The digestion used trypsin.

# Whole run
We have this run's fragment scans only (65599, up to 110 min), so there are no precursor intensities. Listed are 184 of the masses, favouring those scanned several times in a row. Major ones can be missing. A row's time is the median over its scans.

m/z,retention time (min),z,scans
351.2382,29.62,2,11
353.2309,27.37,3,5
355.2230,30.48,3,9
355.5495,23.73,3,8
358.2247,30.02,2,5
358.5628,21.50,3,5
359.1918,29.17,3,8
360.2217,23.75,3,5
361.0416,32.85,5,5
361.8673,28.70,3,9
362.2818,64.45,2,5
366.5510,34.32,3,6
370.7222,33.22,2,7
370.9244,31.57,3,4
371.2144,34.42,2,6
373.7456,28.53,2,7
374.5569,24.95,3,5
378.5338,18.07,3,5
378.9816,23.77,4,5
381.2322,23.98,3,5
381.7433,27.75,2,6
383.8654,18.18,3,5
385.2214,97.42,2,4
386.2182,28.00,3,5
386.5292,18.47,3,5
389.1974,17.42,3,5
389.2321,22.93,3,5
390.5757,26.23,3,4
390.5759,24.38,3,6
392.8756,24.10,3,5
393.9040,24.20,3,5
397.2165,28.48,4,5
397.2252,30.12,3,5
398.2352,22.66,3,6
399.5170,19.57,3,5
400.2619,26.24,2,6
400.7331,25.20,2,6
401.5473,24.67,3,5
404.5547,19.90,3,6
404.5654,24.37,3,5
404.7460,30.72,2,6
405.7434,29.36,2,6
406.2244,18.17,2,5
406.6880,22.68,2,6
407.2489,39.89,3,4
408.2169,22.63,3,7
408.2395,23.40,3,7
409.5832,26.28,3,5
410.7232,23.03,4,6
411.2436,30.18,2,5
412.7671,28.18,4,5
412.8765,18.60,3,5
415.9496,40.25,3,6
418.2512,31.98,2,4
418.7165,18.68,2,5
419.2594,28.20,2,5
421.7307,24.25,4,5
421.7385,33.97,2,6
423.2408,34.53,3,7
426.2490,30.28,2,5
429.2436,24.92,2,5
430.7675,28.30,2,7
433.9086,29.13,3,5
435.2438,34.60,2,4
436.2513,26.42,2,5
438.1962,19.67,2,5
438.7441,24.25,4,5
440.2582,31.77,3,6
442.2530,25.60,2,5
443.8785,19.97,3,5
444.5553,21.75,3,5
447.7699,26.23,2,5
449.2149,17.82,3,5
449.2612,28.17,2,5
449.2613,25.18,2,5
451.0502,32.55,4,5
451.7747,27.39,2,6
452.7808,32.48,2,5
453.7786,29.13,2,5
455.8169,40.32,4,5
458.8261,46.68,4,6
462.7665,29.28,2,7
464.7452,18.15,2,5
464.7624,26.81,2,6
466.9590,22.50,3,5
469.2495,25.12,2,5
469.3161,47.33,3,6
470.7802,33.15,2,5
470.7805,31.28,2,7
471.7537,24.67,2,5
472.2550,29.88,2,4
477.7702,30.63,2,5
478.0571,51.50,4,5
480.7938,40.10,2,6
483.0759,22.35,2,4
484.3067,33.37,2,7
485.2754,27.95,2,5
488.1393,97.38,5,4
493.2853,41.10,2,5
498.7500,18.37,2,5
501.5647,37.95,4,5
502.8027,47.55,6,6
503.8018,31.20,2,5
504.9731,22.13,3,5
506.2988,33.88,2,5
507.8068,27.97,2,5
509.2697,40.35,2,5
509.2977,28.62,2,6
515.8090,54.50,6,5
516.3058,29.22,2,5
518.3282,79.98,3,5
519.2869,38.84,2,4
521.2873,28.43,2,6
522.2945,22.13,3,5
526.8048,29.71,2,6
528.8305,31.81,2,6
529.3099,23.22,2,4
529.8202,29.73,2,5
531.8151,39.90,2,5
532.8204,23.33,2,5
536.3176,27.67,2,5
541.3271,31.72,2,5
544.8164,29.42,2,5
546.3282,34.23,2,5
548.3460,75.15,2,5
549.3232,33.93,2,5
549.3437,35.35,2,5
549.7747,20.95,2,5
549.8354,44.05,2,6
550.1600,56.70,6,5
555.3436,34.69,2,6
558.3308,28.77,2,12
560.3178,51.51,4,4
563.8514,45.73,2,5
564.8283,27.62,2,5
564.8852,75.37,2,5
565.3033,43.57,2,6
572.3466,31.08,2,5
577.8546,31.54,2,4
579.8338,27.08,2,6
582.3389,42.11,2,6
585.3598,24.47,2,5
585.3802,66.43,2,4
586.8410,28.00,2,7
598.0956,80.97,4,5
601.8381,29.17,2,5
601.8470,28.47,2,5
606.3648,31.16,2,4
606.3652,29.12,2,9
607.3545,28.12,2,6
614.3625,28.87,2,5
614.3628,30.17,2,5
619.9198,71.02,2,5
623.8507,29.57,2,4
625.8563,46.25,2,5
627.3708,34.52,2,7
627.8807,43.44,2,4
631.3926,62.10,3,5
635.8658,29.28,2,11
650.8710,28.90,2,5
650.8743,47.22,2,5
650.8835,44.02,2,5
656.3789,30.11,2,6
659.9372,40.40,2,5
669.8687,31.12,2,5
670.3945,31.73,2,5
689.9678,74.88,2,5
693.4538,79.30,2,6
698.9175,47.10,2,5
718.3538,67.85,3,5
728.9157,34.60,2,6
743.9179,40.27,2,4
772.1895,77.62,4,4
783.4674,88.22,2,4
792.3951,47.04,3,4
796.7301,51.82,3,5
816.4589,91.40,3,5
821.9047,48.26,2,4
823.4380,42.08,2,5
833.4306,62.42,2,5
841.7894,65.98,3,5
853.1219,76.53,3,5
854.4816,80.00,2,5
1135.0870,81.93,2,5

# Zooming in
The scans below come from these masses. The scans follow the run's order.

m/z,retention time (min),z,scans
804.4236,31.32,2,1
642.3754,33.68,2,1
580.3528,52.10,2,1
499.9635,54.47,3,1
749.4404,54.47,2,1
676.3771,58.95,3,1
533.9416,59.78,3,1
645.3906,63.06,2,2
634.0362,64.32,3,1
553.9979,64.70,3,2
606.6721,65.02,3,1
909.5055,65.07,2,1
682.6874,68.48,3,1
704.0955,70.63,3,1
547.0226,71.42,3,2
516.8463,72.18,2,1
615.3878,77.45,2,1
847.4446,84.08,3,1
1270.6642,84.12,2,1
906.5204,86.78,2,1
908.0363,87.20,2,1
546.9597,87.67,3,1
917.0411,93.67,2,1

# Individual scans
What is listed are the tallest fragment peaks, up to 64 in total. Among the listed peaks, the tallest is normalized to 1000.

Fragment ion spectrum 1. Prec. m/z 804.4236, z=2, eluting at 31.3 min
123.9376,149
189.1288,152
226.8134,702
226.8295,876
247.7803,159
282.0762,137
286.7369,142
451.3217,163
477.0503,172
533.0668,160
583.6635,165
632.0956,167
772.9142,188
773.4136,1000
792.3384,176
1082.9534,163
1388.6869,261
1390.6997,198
Interpreted peaks: -
Peptide matches: no confident match

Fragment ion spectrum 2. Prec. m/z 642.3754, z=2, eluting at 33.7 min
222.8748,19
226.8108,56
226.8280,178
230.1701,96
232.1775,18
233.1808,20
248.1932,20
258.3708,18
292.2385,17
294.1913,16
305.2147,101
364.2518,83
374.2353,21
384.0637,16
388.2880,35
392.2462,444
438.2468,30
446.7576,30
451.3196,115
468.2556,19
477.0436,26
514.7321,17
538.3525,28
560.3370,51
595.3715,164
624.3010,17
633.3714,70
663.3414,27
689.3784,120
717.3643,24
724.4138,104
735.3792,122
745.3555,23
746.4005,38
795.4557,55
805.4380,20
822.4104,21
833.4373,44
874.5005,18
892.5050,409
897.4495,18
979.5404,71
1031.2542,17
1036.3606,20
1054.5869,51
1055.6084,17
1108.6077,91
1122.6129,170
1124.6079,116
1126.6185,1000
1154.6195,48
Interpreted peaks: y_1 +K[+304.2071] 451.3196 | y_2 +S 538.3525 | y_3 +G 595.3715 | y_4 +E 724.4138 | y_5 +A 795.4557 | y_6 +P 892.5050 | y_6²⁺ 446.7576 | b_1 +[+304.2071]-S 392.2462 | b_3 +PA 560.3370 | b_4 +E 689.3784 | b_5 +G 746.4005 | b_6 +S 833.4373 | y_6-H2O 874.5005 | y_6-NH3²⁺ 438.2468 | a_1 364.2518 | a_6 805.4380 | precursor-H2O²⁺ 633.3714 | intact tag 305.2147
Peptide matches:
- [+304.2071]-SPAEGSK[+304.2071]	99%

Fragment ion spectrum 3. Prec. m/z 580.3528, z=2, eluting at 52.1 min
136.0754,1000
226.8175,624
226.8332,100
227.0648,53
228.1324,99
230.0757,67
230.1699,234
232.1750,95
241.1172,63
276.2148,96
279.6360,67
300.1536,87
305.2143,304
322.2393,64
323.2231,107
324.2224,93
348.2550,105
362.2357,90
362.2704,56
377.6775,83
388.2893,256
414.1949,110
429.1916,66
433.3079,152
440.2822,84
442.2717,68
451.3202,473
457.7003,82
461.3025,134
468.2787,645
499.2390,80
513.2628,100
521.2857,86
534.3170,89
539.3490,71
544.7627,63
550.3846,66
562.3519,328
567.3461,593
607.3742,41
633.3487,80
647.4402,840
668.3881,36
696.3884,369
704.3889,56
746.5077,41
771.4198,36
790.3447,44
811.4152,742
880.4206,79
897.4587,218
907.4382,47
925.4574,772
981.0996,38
Interpreted peaks: y_1 +K[+304.2071] 451.3202 | y_2 +V 550.3846 | y_3 +P 647.4402 | y_4 +V 746.5077 | b_3 +ADL 300.1536 | b_4 +N 414.1949 | b_5 +V 513.2628 | y_1-H2O 433.3079 | intact tag 305.2143
Peptide matches:
- ADLNVPVK[+304.2071]	99%

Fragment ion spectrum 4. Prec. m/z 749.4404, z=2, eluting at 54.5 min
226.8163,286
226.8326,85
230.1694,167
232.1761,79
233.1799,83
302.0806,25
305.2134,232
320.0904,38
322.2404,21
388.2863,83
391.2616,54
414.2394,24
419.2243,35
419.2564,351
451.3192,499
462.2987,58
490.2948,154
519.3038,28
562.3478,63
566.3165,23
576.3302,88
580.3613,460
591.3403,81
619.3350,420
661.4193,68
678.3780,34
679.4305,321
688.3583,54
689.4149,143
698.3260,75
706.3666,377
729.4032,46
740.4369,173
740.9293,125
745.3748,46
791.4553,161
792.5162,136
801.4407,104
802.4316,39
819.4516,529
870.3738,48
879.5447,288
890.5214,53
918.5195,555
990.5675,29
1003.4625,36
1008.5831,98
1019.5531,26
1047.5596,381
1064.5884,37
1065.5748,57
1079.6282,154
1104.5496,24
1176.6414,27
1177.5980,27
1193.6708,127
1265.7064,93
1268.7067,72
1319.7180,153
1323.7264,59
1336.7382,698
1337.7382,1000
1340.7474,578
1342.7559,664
Interpreted peaks: y_1 +K[+304.2071] 451.3192 | y_2 +E 580.3613 | y_3 +V 679.4305 | y_4 +L 792.5162 | y_5 +S 879.5447 | y_6 +E 1008.5831 | y_7 +A 1079.6282 | b_1 +[+304.2071]-N 419.2564 | b_2 +A 490.2948 | b_3 +E 619.3350 | b_4 +S 706.3666 | b_5 +L 819.4516 | b_6 +V 918.5195 | b_7 +E 1047.5596 | y_2-H2O 562.3478 | y_3-H2O 661.4193 | y_6-H2O 990.5675 | b_4-H2O 688.3583 | b_5-H2O 801.4407 | b_5-NH3 802.4316 | a_1 391.2616 | a_2 462.2987 | a_3 591.3403 | a_5 791.4553 | a_6 890.5214 | precursor-H2O²⁺ 740.4369 | precursor-NH3²⁺ 740.9293 | intact tag 305.2134
Peptide matches:
- [+304.2071]-NAESLVEK[+304.2071]	99%

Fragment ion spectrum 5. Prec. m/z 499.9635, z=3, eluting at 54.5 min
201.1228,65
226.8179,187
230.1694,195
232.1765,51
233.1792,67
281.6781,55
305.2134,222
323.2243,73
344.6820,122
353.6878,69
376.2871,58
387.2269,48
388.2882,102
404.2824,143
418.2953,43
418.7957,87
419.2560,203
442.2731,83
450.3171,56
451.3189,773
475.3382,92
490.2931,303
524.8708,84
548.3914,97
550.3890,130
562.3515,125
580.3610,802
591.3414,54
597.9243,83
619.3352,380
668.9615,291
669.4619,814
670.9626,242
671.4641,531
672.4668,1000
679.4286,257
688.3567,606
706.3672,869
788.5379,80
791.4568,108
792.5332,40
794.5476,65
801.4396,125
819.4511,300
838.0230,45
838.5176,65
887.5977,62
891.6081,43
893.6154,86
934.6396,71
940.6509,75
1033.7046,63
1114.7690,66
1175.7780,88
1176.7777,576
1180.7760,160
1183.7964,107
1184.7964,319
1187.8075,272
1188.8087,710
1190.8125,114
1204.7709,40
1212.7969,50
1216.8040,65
Same neutral mass as scan 4, at another charge and at about the same time. Shared peaks include that scan's b_1, b_2, b_3, b_4, b_5, y_1, y_2 and y_3.
Interpreted peaks: y_1 +K[+304.2071] 451.3189 | y_2 +E 580.3610 | y_3 +V 679.4286 | b_1 +[+304.2071]-N 419.2560 | b_2 +A 490.2931 | b_3 +E 619.3352 | b_4 +S 706.3672 | b_5 +L 819.4511 | y_2-H2O 562.3515 | y_2-H2O²⁺ 281.6781 | b_4-H2O 688.3567 | b_5-H2O 801.4396 | a_3 591.3414 | a_5 791.4568 | intact tag 305.2134
Peptide matches:
- [+304.2071]-NAESLVEK[+304.2071]	99%

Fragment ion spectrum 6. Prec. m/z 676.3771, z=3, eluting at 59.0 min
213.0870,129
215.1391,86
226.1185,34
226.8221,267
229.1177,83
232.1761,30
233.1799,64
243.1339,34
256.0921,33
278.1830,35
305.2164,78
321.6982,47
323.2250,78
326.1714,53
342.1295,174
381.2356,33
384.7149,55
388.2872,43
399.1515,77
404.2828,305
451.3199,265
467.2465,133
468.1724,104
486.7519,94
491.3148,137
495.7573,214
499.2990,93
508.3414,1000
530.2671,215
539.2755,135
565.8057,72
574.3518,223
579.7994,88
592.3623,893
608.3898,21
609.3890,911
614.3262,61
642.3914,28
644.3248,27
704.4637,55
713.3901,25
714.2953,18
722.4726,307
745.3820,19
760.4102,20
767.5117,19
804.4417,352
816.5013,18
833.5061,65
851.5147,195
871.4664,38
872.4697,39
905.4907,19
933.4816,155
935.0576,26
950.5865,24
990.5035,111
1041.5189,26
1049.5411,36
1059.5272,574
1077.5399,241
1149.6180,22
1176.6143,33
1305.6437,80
Interpreted peaks: y_1 +K[+304.2071] 451.3199 | y_2 +G 508.3414 | y_3 +T 609.3890 | y_4 +L 722.4726 | y_5 +E 851.5147 | y_6 +V 950.5865 | b_1 +[+304.2071]-V 404.2828 | b_2 +S 491.3148 | b_3 +T 592.3623 | b_5 +PD 804.4417 | b_6 +Q[+0.9840] 933.4816 | b_7 +G 990.5035 | b_8 +S 1077.5399 | b_9 +V 1176.6143 | b_10 +E 1305.6437 | y_4-H2O 704.4637 | y_5-H2O 833.5061 | b_3-H2O 574.3518 | b_8-H2O 1059.5272 | a_6 905.4907 | a_8 1049.5411 | internal PD 213.0870 | internal LT 215.1391 | internal VE 229.1177 | internal EL 243.1339 | internal PDQ[+0.9840] 342.1295 | internal PDQ[+0.9840]G 399.1515 | intact tag 305.2164
Peptide matches:
- [+304.2071]-VSTPDQ[+0.9840]GSVELTGK[+304.2071]	99%

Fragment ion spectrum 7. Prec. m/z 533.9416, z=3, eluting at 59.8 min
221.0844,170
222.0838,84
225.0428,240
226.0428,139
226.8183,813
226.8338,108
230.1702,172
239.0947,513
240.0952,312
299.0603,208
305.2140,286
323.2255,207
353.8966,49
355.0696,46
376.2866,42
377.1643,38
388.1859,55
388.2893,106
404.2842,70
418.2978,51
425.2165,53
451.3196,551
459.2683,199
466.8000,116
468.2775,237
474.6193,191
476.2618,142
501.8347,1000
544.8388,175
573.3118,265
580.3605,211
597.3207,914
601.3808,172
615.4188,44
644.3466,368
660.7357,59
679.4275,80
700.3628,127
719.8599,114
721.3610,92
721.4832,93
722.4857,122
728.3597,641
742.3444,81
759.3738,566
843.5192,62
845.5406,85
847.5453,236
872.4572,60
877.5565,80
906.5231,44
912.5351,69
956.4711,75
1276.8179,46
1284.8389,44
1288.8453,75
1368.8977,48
Interpreted peaks: y_4 459.2683 | y_5 +N 573.3118 | y_6 +A 644.3466 | y_7 +D 759.3738 | y_8 +I 872.4572 | b_1 +[+304.2071]-Y 468.2775 | b_2 +E 597.3207 | b_3 +M 728.3597 | b_5 +ID 956.4711 | y_7-NH3 742.3444 | a_3 700.3628 | intact tag 305.2140
Peptide matches:
- [+304.2071]-YEMIDANGNLR	99%

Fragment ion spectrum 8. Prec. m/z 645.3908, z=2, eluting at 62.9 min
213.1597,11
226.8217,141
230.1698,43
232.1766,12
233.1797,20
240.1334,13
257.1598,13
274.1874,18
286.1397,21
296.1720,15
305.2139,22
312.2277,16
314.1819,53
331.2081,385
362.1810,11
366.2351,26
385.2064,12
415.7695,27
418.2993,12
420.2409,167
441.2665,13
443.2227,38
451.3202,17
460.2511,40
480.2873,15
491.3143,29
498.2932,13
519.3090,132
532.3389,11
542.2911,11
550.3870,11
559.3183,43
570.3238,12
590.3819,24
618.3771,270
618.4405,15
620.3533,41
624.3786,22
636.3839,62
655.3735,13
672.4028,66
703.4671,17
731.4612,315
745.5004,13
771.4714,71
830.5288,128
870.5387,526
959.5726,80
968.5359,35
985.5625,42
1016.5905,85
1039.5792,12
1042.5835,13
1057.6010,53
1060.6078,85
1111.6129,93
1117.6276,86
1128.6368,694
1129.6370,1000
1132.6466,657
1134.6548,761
Interpreted peaks: y_2 +VR 274.1874 | y_3 +G 331.2081 | y_4 +E 460.2511 | y_5 +V 559.3183 | y_6 +L 672.4028 | y_7 +V 771.4714 | y_8 +V 870.5387 | b_1 +[+304.2071]-D 420.2409 | b_2 +V 519.3090 | b_3 +V 618.3771 | b_4 +L 731.4612 | b_5 +V 830.5288 | b_6 +E 959.5726 | b_7 +G 1016.5905 | y_2-NH3 257.1598 | y_3-NH3 314.1819 | y_4-NH3 443.2227 | y_5-NH3 542.2911 | y_6-NH3 655.3735 | a_2 491.3143 | a_3 590.3819 | a_4 703.4671 | precursor-H2O²⁺ 636.3839 | internal VEG 286.1397 | internal VVL 312.2277 | internal VEGV 385.2064 | internal VLVE 441.2665 | intact tag 305.2139
Peptide matches:
- [+304.2071]-DVVLVEGVR	99%

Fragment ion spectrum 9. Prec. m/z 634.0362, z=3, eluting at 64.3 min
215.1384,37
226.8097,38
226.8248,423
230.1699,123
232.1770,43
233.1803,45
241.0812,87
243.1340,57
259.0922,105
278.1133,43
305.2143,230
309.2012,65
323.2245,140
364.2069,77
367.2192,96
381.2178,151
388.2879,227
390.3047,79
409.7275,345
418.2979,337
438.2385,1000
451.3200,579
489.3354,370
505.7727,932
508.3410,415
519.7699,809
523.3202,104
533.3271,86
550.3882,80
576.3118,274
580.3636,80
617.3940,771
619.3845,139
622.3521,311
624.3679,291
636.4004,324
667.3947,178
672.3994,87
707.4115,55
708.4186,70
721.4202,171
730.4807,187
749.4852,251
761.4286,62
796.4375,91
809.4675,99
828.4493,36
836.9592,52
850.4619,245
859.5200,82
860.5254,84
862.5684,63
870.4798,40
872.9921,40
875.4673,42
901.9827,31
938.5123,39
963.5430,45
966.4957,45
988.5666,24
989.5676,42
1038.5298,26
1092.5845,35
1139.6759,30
Interpreted peaks: y_1 +K[+304.2071] 451.3200 | y_2 +G 508.3410 | y_3 +Q 636.4004 | y_4 +L 749.4852 | y_5 +L 862.5684 | y_8 +GGY 1139.6759 | b_2 +[+304.2071]-FA 523.3202 | b_3 +T 624.3679 | b_4 +H 761.4286 | b_4²⁺ 381.2178 | b_5²⁺ +G 409.7275 | b_6 +G 875.4673 | b_6²⁺ 438.2385 | b_7 +Y 1038.5298 | b_7²⁺ 519.7699 | b_8²⁺ +L 576.3118 | internal GGY 278.1133 | intact tag 305.2143
Peptide matches:
- [+304.2071]-FATHGGYLLQGK[+304.2071]	99%

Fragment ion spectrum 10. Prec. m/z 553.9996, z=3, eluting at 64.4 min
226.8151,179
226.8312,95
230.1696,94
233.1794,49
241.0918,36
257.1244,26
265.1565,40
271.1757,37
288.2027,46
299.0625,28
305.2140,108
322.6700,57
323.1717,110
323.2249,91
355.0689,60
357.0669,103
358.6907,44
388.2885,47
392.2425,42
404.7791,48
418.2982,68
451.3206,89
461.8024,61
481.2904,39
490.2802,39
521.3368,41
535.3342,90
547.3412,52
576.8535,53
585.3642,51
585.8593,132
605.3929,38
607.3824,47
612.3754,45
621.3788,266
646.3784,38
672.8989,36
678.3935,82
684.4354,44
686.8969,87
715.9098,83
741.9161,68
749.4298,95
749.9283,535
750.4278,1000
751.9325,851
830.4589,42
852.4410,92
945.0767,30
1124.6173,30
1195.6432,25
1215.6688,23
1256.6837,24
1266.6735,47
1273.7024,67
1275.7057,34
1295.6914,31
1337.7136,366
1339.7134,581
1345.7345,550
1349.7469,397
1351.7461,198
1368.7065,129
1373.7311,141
Interpreted peaks: y_2 +LR 288.2027 | y_4 +AM 490.2802 | y_7 +NFT 852.4410 | b_2²⁺ +[+304.2071]-AK[+304.2071] 404.7791 | b_3²⁺ +N 461.8024 | b_4²⁺ +F 535.3342 | b_5²⁺ +T 585.8593 | b_6²⁺ +A 621.3788 | b_7²⁺ +M 686.8969 | y_2-NH3 271.1757 | b_5-H2O²⁺ 576.8535 | b_6-H2O²⁺ 612.3754 | intact tag 305.2140
Peptide matches:
- [+304.2071]-AK[+304.2071]NFTAMLR	90%

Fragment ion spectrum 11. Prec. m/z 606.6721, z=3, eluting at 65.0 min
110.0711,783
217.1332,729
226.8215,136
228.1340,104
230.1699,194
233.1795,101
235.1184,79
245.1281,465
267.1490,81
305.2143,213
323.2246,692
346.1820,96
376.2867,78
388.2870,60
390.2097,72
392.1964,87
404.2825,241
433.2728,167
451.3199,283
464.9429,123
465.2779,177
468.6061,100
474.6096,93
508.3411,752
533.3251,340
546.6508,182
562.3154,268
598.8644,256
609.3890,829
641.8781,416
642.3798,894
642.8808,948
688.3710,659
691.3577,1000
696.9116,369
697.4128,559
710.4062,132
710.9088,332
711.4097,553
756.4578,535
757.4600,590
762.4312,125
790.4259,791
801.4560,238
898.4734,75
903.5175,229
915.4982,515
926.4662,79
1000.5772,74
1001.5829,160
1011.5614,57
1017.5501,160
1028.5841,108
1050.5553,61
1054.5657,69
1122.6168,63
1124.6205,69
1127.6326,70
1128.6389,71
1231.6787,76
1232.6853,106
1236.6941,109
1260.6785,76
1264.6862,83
Interpreted peaks: y_3 +QSR 390.2097 | y_6 +ANI 688.3710 | y_7 +I 801.4560 | y_8 +N 915.4982 | y_9 +I 1028.5841 | b_1 +[+304.2071]-Q 433.2728 | b_2 +E 562.3154 | b_3 +E 691.3577 | b_4 +V 790.4259 | b_5 +I 903.5175 | b_6 +N 1017.5501 | y_8-NH3 898.4734 | y_9-NH3 1011.5614 | a_4 762.4312 | intact tag 305.2143
Peptide matches:
- [+304.2071]-QEEVINIANIQSR	99%

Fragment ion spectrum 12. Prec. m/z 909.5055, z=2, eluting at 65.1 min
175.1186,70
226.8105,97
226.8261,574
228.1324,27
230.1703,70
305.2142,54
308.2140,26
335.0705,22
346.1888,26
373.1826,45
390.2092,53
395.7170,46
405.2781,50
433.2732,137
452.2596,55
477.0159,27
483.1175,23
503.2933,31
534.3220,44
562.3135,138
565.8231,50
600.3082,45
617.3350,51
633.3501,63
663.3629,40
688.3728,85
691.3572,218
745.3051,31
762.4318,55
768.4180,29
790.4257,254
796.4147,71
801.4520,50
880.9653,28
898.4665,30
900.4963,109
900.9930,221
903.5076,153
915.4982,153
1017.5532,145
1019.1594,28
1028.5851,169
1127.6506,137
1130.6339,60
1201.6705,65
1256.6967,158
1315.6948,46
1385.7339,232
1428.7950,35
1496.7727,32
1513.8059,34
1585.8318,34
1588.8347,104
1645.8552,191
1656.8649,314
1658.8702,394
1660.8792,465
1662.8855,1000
Same neutral mass as scan 11, at another charge and at about the same time. Shared peaks include scan 11's b_4, b_5, b_6, y_3, y_6, y_7, y_8 and y_9.
Interpreted peaks: y_1 +R 175.1186 | y_3 +QS 390.2092 | y_4 +I 503.2933 | y_5 +N 617.3350 | y_6 +A 688.3728 | y_7 +I 801.4520 | y_8 +N 915.4982 | y_9 +I 1028.5851 | y_10 +V 1127.6506 | y_11 +E 1256.6967 | y_12 +E 1385.7339 | b_1 +[+304.2071]-Q 433.2732 | b_2 +E 562.3135 | b_3 +E 691.3572 | b_4 +V 790.4257 | b_5 +I 903.5076 | b_6 +N 1017.5532 | b_7 +I 1130.6339 | b_8 +A 1201.6705 | b_10 +NI 1428.7950 | y_3-NH3 373.1826 | y_5-NH3 600.3082 | y_8-NH3 898.4665 | a_1 405.2781 | a_2 534.3220 | a_3 663.3629 | a_4 762.4318 | precursor-H2O²⁺ 900.4963 | precursor-NH3²⁺ 900.9930 | internal IN 228.1324 | intact tag 305.2142
Peptide matches:
- [+304.2071]-QEEVINIANIQSR	99%

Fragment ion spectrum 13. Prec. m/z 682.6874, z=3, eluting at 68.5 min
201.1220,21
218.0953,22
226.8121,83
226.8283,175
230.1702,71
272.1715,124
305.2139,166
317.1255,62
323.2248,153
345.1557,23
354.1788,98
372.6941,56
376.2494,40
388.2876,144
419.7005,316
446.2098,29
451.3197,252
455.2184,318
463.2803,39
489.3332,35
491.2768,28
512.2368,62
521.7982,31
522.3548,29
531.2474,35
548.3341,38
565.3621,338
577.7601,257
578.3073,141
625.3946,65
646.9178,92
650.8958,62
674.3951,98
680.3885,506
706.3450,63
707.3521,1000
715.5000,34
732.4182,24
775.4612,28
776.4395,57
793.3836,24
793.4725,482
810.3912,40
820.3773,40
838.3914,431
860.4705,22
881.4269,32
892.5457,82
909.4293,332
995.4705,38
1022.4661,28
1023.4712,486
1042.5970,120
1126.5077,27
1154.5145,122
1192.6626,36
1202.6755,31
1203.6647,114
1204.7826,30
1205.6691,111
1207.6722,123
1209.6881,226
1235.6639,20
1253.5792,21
Interpreted peaks: y_1 +K[+304.2071] 451.3197 | y_2 +N 565.3621 | y_3 +D 680.3885 | y_4 +I 793.4725 | y_5 +V 892.5457 | b_2 +[+304.2071]-GT 463.2803 | b_3 +D 578.3073 | b_4 +E 707.3521 | b_5 +M 838.3914 | b_6 +A 909.4293 | b_7 +N 1023.4712 | b_8 +M 1154.5145 | b_9 +V 1253.5792 | y_2-NH3 548.3341 | y_4-H2O 775.4612 | y_4-NH3 776.4395 | b_5-H2O 820.3773 | a_7 995.4705 | internal MAN 317.1255 | internal NMV 345.1557 | intact tag 305.2139
Peptide matches:
- [+304.2071]-GTDEMANMVIDNK[+304.2071]	99%

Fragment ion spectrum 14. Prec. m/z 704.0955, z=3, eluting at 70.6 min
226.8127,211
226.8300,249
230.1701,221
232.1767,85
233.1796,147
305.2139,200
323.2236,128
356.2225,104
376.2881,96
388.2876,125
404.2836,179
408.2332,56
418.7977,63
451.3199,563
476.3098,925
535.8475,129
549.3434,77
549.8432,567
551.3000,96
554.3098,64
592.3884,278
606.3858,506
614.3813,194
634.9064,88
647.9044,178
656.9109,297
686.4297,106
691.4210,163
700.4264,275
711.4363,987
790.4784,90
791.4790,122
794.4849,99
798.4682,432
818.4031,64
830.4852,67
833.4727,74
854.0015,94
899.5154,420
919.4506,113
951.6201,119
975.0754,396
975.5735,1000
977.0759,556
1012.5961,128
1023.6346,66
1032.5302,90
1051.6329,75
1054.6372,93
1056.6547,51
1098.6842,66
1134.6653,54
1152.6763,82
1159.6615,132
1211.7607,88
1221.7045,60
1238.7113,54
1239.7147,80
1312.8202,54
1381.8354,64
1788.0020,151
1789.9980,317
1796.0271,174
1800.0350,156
Interpreted peaks: y_1 +K[+304.2071] 451.3199 | y_2 +Y 614.3813 | y_3 +P 711.4363 | y_3²⁺ 356.2225 | y_4 +S 798.4682 | y_5 +T 899.5154 | y_6 +I 1012.5961 | y_7 +F 1159.6615 | y_9²⁺ +K[+304.2071]D 854.0015 | b_1 +[+304.2071]-V 404.2836 | b_2²⁺ +K[+304.2071] 418.7977 | b_3 +D 951.6201 | b_3²⁺ 476.3098 | b_4 +F 1098.6842 | b_4²⁺ 549.8432 | b_5 +I 1211.7607 | b_5²⁺ 606.3858 | b_6 +T 1312.8202 | b_6²⁺ 656.9109 | b_7²⁺ +S 700.4264 | b_9²⁺ +PY 830.4852 | b_6-H2O²⁺ 647.9044 | b_7-H2O 1381.8354 | b_7-H2O²⁺ 691.4210 | a_1 376.2881 | intact tag 305.2139
Peptide matches:
- [+304.2071]-VK[+304.2071]DFITSPYK[+304.2071]	99%

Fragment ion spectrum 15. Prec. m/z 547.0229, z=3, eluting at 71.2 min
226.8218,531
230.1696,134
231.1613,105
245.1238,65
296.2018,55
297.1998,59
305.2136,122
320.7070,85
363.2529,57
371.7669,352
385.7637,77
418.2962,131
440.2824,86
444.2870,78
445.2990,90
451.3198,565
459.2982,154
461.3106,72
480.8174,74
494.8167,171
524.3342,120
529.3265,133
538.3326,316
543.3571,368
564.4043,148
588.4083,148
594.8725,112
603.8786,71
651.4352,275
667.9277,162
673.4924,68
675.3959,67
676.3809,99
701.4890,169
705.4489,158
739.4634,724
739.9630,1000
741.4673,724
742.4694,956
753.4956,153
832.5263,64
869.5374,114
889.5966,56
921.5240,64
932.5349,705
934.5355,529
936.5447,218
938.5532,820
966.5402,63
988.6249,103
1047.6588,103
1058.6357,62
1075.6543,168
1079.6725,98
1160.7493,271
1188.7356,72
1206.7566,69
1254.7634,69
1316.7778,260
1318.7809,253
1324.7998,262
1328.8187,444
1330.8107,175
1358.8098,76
Interpreted peaks: y_1 +K[+304.2071] 451.3198 | y_2 +I 564.4043 | y_3 +S 651.4352 | y_5 +FA 869.5374 | y_7 +PI 1079.6725 | b_1 +[+304.2071]-R 461.3106 | b_1²⁺ 231.1613 | b_4²⁺ +VPI 385.7637 | b_5²⁺ +F 459.2982 | b_6 +A 988.6249 | b_6²⁺ 494.8167 | b_7 +S 1075.6543 | b_7²⁺ 538.3326 | b_8 +I 1188.7356 | b_8²⁺ 594.8725 | y_4-NH3 705.4489 | b_2-NH3 543.3571 | b_3-NH3²⁺ 320.7070 | b_4-NH3 753.4956 | b_7-NH3 1058.6357 | b_7-H2O²⁺ 529.3265 | a_7 1047.6588 | a_8 1160.7493 | intact tag 305.2136
Peptide matches:
- [+304.2071]-RVPIFASIK[+304.2071]	99%

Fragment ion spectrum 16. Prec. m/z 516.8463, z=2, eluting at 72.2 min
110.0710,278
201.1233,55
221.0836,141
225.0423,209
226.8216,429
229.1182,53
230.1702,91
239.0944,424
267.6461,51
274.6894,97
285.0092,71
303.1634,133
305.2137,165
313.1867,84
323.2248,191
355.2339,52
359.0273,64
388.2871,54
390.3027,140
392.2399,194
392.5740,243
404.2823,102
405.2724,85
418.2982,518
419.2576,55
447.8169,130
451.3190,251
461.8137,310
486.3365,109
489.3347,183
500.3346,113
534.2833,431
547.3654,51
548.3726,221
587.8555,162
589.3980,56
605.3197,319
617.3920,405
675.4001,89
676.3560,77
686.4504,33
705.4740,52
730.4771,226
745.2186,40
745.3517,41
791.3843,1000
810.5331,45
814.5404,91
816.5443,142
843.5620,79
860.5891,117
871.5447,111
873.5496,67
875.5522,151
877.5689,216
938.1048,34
Interpreted peaks: -
Peptide matches: not identified

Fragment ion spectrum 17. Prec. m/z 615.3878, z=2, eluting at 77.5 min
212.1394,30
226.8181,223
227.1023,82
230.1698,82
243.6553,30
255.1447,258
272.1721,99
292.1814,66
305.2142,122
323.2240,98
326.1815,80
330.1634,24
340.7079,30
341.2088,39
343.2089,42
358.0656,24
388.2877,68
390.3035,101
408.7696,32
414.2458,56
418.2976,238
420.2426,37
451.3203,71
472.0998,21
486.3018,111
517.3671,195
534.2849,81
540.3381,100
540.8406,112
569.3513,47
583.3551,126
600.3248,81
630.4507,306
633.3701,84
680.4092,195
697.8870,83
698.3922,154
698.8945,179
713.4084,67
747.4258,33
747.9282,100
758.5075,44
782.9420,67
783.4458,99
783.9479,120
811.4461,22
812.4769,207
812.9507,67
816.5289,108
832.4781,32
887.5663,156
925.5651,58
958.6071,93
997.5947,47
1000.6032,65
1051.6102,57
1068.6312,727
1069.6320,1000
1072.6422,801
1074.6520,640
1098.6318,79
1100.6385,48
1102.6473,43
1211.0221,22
Interpreted peaks: y_2 +PR 272.1721 | y_3 +A 343.2089 | y_4 +A 414.2458 | y_5 +W 600.3248 | y_6 +I 713.4084 | y_7 +V 812.4769 | b_1 +[+304.2071]-I 418.2976 | b_2 +V 517.3671 | b_3 +I 630.4507 | b_4 +W 816.5289 | b_5 +A 887.5663 | b_6 +A 958.6071 | y_2-NH3 255.1447 | y_3-NH3 326.1815 | a_1 390.3035 | intact tag 305.2142
Peptide matches:
- [+304.2071]-IVIWAAPR	99%

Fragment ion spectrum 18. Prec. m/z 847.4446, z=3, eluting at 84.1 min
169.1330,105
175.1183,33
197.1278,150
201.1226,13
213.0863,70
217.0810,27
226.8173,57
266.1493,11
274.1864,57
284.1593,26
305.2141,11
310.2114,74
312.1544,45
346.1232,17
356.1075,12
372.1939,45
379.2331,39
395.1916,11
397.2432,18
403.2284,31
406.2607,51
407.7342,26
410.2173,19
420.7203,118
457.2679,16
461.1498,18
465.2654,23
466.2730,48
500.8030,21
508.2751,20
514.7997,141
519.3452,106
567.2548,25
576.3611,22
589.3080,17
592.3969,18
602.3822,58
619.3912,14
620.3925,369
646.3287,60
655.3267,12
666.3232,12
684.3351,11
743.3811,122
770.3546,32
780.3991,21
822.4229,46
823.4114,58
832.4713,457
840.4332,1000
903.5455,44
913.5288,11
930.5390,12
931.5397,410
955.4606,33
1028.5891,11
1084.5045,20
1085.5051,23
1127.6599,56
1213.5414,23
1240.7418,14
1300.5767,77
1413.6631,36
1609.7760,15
Interpreted peaks: y_1 +R 175.1183 | y_2 +V 274.1864 | y_3 +E 403.2284 | y_4 +W 589.3080 | y_5 +G 646.3287 | y_6 +P 743.3811 | y_6²⁺ 372.1939 | y_7 +P 840.4332 | y_7²⁺ 420.7203 | y_8 +D 955.4606 | y_9 +E 1084.5045 | y_10 +E 1213.5414 | y_11 +S 1300.5767 | y_12 +L 1413.6631 | y_14 +PV 1609.7760 | b_1 +[+304.2071]-T 406.2607 | b_2 +L 519.3452 | b_3 +T 620.3925 | b_5 +PD 832.4713 | b_6 +V 931.5397 | b_7 +P 1028.5891 | b_8 +V 1127.6599 | b_9 +L 1240.7418 | y_7-H2O 822.4229 | y_7-NH3 823.4114 | b_3-H2O 602.3822 | b_6-H2O 913.5288 | a_3 592.3969 | a_6 903.5455 | internal VP-CO 169.1330 | internal VP 197.1278 | internal LS 201.1226 | internal PD 213.0863 | internal SE 217.0810 | internal PVL 310.2114 | internal PDV 312.1544 | internal SEE 346.1232 | internal PVLS 397.2432 | internal SEED 461.1498 | internal PDVPV 508.2751 | internal PPGWE 567.2548 | internal PVLSEE 655.3267 | internal PPGWEV 666.3232 | intact tag 305.2141 | y_9 M+1 1085.5051
Peptide matches:
- [+304.2071]-TLTPDVPVLSEEDPPGWEVR	99%

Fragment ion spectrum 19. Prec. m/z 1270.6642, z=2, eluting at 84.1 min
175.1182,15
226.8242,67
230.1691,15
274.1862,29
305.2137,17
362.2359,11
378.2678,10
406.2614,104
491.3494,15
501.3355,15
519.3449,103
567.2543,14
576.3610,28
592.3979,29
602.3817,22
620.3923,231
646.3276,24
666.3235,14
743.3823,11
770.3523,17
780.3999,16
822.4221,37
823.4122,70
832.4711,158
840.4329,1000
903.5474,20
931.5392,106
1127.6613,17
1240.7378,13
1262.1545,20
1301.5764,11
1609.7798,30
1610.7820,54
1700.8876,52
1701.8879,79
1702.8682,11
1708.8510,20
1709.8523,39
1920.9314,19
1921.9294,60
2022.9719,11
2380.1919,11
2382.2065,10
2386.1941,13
Same neutral mass as scan 18, at another charge and at about the same time. The peaks in common include scan 18's b_8, b_9, y_1, y_2, y_5, y_6, y_7 and y_14.
Interpreted peaks: y_1 +R 175.1182 | y_2 +V 274.1862 | y_5 +GWE 646.3276 | y_6 +P 743.3823 | y_7 +P 840.4329 | y_14 1609.7798 | y_15 +V 1708.8510 | y_17 +PD 1920.9314 | b_1 +[+304.2071]-T 406.2614 | b_2 +L 519.3449 | b_3 +T 620.3923 | b_5 +PD 832.4711 | b_6 +V 931.5392 | b_8 +PV 1127.6613 | b_9 +L 1240.7378 | b_13 1700.8876 | y_7-H2O 822.4221 | y_7-NH3 823.4122 | b_2-H2O 501.3355 | b_3-H2O 602.3817 | a_1 378.2678 | a_2 491.3494 | a_3 592.3979 | a_6 903.5474 | precursor-NH3²⁺ 1262.1545 | internal PPGWE 567.2543 | internal PPGWEV 666.3235 | intact tag 305.2137 | y_14 M+1 1610.7820 | b_13 M+1 1701.8879 | y_15 M+1 1709.8523
Peptide matches:
- [+304.2071]-TLTPDVPVLSEEDPPGWEVR	99%

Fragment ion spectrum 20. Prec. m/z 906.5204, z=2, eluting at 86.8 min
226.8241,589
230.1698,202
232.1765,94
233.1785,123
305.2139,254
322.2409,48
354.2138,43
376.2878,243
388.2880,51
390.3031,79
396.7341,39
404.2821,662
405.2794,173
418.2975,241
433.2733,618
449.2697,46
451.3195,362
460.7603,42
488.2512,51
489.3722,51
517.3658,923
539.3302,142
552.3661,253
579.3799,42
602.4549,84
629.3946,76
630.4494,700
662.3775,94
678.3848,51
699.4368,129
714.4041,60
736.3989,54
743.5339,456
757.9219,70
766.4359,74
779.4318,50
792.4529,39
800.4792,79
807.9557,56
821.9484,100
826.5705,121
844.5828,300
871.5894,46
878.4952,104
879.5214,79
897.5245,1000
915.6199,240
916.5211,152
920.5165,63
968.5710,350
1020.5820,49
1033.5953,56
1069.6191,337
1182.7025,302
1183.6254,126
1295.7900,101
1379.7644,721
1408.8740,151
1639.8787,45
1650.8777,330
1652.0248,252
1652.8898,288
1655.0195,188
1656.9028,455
Interpreted peaks: y_6 779.4318 | y_8 +QL 1020.5820 | y_9 +Y 1183.6254 | y_11 +PV 1379.7644 | b_1 +[+304.2071]-Q 433.2733 | b_3 +PV 629.3946 | b_4 +Y 792.4529 | b_5 +Q 920.5165 | b_6 +L 1033.5953 | a_1 405.2794 | precursor-H2O²⁺ 897.5245 | internal PVYQ 488.2512 | intact tag 305.2139
Peptide matches:
- [+304.2071]-QPVYQLYTLLNR	90%
Likely interfering peptide: [+304.2071]-VLILTAPTFTK[+304.2071] (2+, m/z 906.58): y_1 451.3195 | b_2 517.3658 | y_2 552.3661 | b_3 630.4494 | y_3 699.4368 | b_4 743.5339 | y_4 800.4792 | b_5 844.5828 | b_6 915.6199 | y_6 968.5710 | y_7 1069.6191 | y_8 1182.7025 | y_9 1295.7900 | y_10 1408.8740

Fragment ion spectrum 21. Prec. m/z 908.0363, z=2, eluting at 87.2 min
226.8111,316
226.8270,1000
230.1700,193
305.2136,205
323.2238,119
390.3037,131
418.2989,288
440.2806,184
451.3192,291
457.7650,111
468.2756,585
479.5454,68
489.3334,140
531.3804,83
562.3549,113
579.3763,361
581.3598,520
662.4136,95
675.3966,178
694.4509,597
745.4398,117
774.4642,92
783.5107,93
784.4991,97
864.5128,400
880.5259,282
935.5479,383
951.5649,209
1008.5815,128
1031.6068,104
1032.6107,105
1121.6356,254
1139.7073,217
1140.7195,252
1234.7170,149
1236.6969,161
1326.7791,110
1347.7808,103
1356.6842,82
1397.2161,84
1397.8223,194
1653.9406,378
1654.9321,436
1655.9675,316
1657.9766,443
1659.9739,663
Interpreted peaks: y_1 +K[+304.2071] 451.3192 | y_2 +Q 579.3763 | y_5 +GLD 864.5128 | y_6 +A 935.5479 | y_7 +W 1121.6356 | y_8 +L 1234.7170 | y_9 +L 1347.7808 | b_1 +[+304.2071]-Y 468.2756 | b_2 +L 581.3598 | b_3 +L 694.4509 | b_4 +W 880.5259 | b_5 +A 951.5649 | b_6 +G 1008.5815 | b_8 +LD 1236.6969 | y_2-NH3 562.3549 | a_1 440.2806 | intact tag 305.2136
Peptide matches:
- [+304.2071]-YLLWAGLDQK[+304.2071]	99%

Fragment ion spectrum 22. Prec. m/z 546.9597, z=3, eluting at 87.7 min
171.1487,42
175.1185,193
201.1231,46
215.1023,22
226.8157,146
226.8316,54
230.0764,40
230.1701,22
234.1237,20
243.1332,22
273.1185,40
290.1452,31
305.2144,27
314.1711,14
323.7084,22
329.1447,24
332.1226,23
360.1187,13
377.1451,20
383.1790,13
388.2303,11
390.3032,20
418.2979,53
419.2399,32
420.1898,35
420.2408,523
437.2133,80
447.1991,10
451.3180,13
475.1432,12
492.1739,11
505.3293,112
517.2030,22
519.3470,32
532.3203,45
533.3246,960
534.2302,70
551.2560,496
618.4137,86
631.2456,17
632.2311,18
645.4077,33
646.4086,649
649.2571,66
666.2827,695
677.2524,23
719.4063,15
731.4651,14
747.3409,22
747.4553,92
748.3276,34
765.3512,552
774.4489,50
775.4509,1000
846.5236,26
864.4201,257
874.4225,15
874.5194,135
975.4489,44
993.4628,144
Interpreted peaks: y_1 +R 175.1185 | y_2 +D 290.1452 | y_3 +F 437.2133 | y_4 +N 551.2560 | y_5 +D 666.2827 | y_6 +V 765.3512 | y_6²⁺ 383.1790 | y_7 +V 864.4201 | y_8 +E 993.4628 | b_1 +[+304.2071]-D 420.2408 | b_2 +L 533.3246 | b_3 +L 646.4086 | b_4 +E 775.4509 | b_5 +V 874.5194 | y_2-NH3 273.1185 | y_3-NH3 420.1898 | y_4-NH3 534.2302 | y_5-NH3 649.2571 | y_6-H2O 747.3409 | y_6-NH3 748.3276 | y_8-H2O 975.4489 | a_2 505.3293 | a_3 618.4137 | a_4 747.4553 | a_5 846.5236 | internal VD 215.1023 | internal DN 230.0764 | internal LE 243.1332 | internal VVD 314.1711 | internal VDN 329.1447 | internal DNF 377.1451 | internal DNFD 492.1739 | intact tag 305.2144
Peptide matches:
- [+304.2071]-DLLEVVDNFDR	99%

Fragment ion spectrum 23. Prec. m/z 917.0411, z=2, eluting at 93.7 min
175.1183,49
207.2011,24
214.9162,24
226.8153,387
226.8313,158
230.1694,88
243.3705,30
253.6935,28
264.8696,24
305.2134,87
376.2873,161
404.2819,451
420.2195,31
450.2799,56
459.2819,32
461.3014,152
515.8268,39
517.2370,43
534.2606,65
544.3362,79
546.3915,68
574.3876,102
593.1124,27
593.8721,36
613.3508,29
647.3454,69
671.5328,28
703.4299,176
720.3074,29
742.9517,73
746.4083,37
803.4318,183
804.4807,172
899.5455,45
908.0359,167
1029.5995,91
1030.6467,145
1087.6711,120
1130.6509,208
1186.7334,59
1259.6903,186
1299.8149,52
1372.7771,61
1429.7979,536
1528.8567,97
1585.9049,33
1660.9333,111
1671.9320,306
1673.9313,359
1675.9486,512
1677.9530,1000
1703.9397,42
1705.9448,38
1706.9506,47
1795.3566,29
Interpreted peaks: y_1 +R 175.1183 | y_4 +ASS 420.2195 | y_5 +N 534.2606 | y_6 +L 647.3454 | y_7 +V 746.4083 | y_8 +G 803.4318 | y_10 +LL 1029.5995 | y_11 +T 1130.6509 | y_12 +E 1259.6903 | y_13 +L 1372.7771 | y_14 +G 1429.7979 | b_1 +[+304.2071]-V 404.2819 | b_2 +G 461.3014 | b_3 +L 574.3876 | b_4 +E 703.4299 | b_5 +T 804.4807 | b_7 +LL 1030.6467 | b_8 +G 1087.6711 | b_9 +V 1186.7334 | b_10 +L 1299.8149 | y_5-NH3 517.2370 | b_6-H2O 899.5455 | a_1 376.2873 | a_3 546.3915 | precursor-H2O²⁺ 908.0359 | intact tag 305.2134
Peptide matches:
- [+304.2071]-VGLETLLGVLNASSR	99%

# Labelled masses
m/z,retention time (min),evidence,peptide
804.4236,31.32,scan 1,unknown
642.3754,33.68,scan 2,[+304.2071]-SPAEGSK[+304.2071]
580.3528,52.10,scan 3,ADLNVPVK[+304.2071]
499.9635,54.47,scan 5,[+304.2071]-NAESLVEK[+304.2071]
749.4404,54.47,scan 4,[+304.2071]-NAESLVEK[+304.2071]
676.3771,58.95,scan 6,[+304.2071]-VSTPDQ[+0.9840]GSVELTGK[+304.2071]
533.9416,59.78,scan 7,[+304.2071]-YEMIDANGNLR
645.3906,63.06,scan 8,[+304.2071]-DVVLVEGVR
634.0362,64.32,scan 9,[+304.2071]-FATHGGYLLQGK[+304.2071]
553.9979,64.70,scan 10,[+304.2071]-AK[+304.2071]NFTAMLR
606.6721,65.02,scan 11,[+304.2071]-QEEVINIANIQSR
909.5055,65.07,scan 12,[+304.2071]-QEEVINIANIQSR
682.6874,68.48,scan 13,[+304.2071]-GTDEMANMVIDNK[+304.2071]
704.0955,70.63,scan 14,[+304.2071]-VK[+304.2071]DFITSPYK[+304.2071]
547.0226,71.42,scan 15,[+304.2071]-RVPIFASIK[+304.2071]
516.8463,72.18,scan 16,unknown
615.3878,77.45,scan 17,[+304.2071]-IVIWAAPR
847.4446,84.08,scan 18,[+304.2071]-TLTPDVPVLSEEDPPGWEVR
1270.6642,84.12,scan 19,[+304.2071]-TLTPDVPVLSEEDPPGWEVR
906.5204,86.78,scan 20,[+304.2071]-QPVYQLYTLLNR
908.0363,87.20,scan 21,[+304.2071]-YLLWAGLDQK[+304.2071]
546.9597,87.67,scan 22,[+304.2071]-DLLEVVDNFDR
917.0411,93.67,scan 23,[+304.2071]-VGLETLLGVLNASSR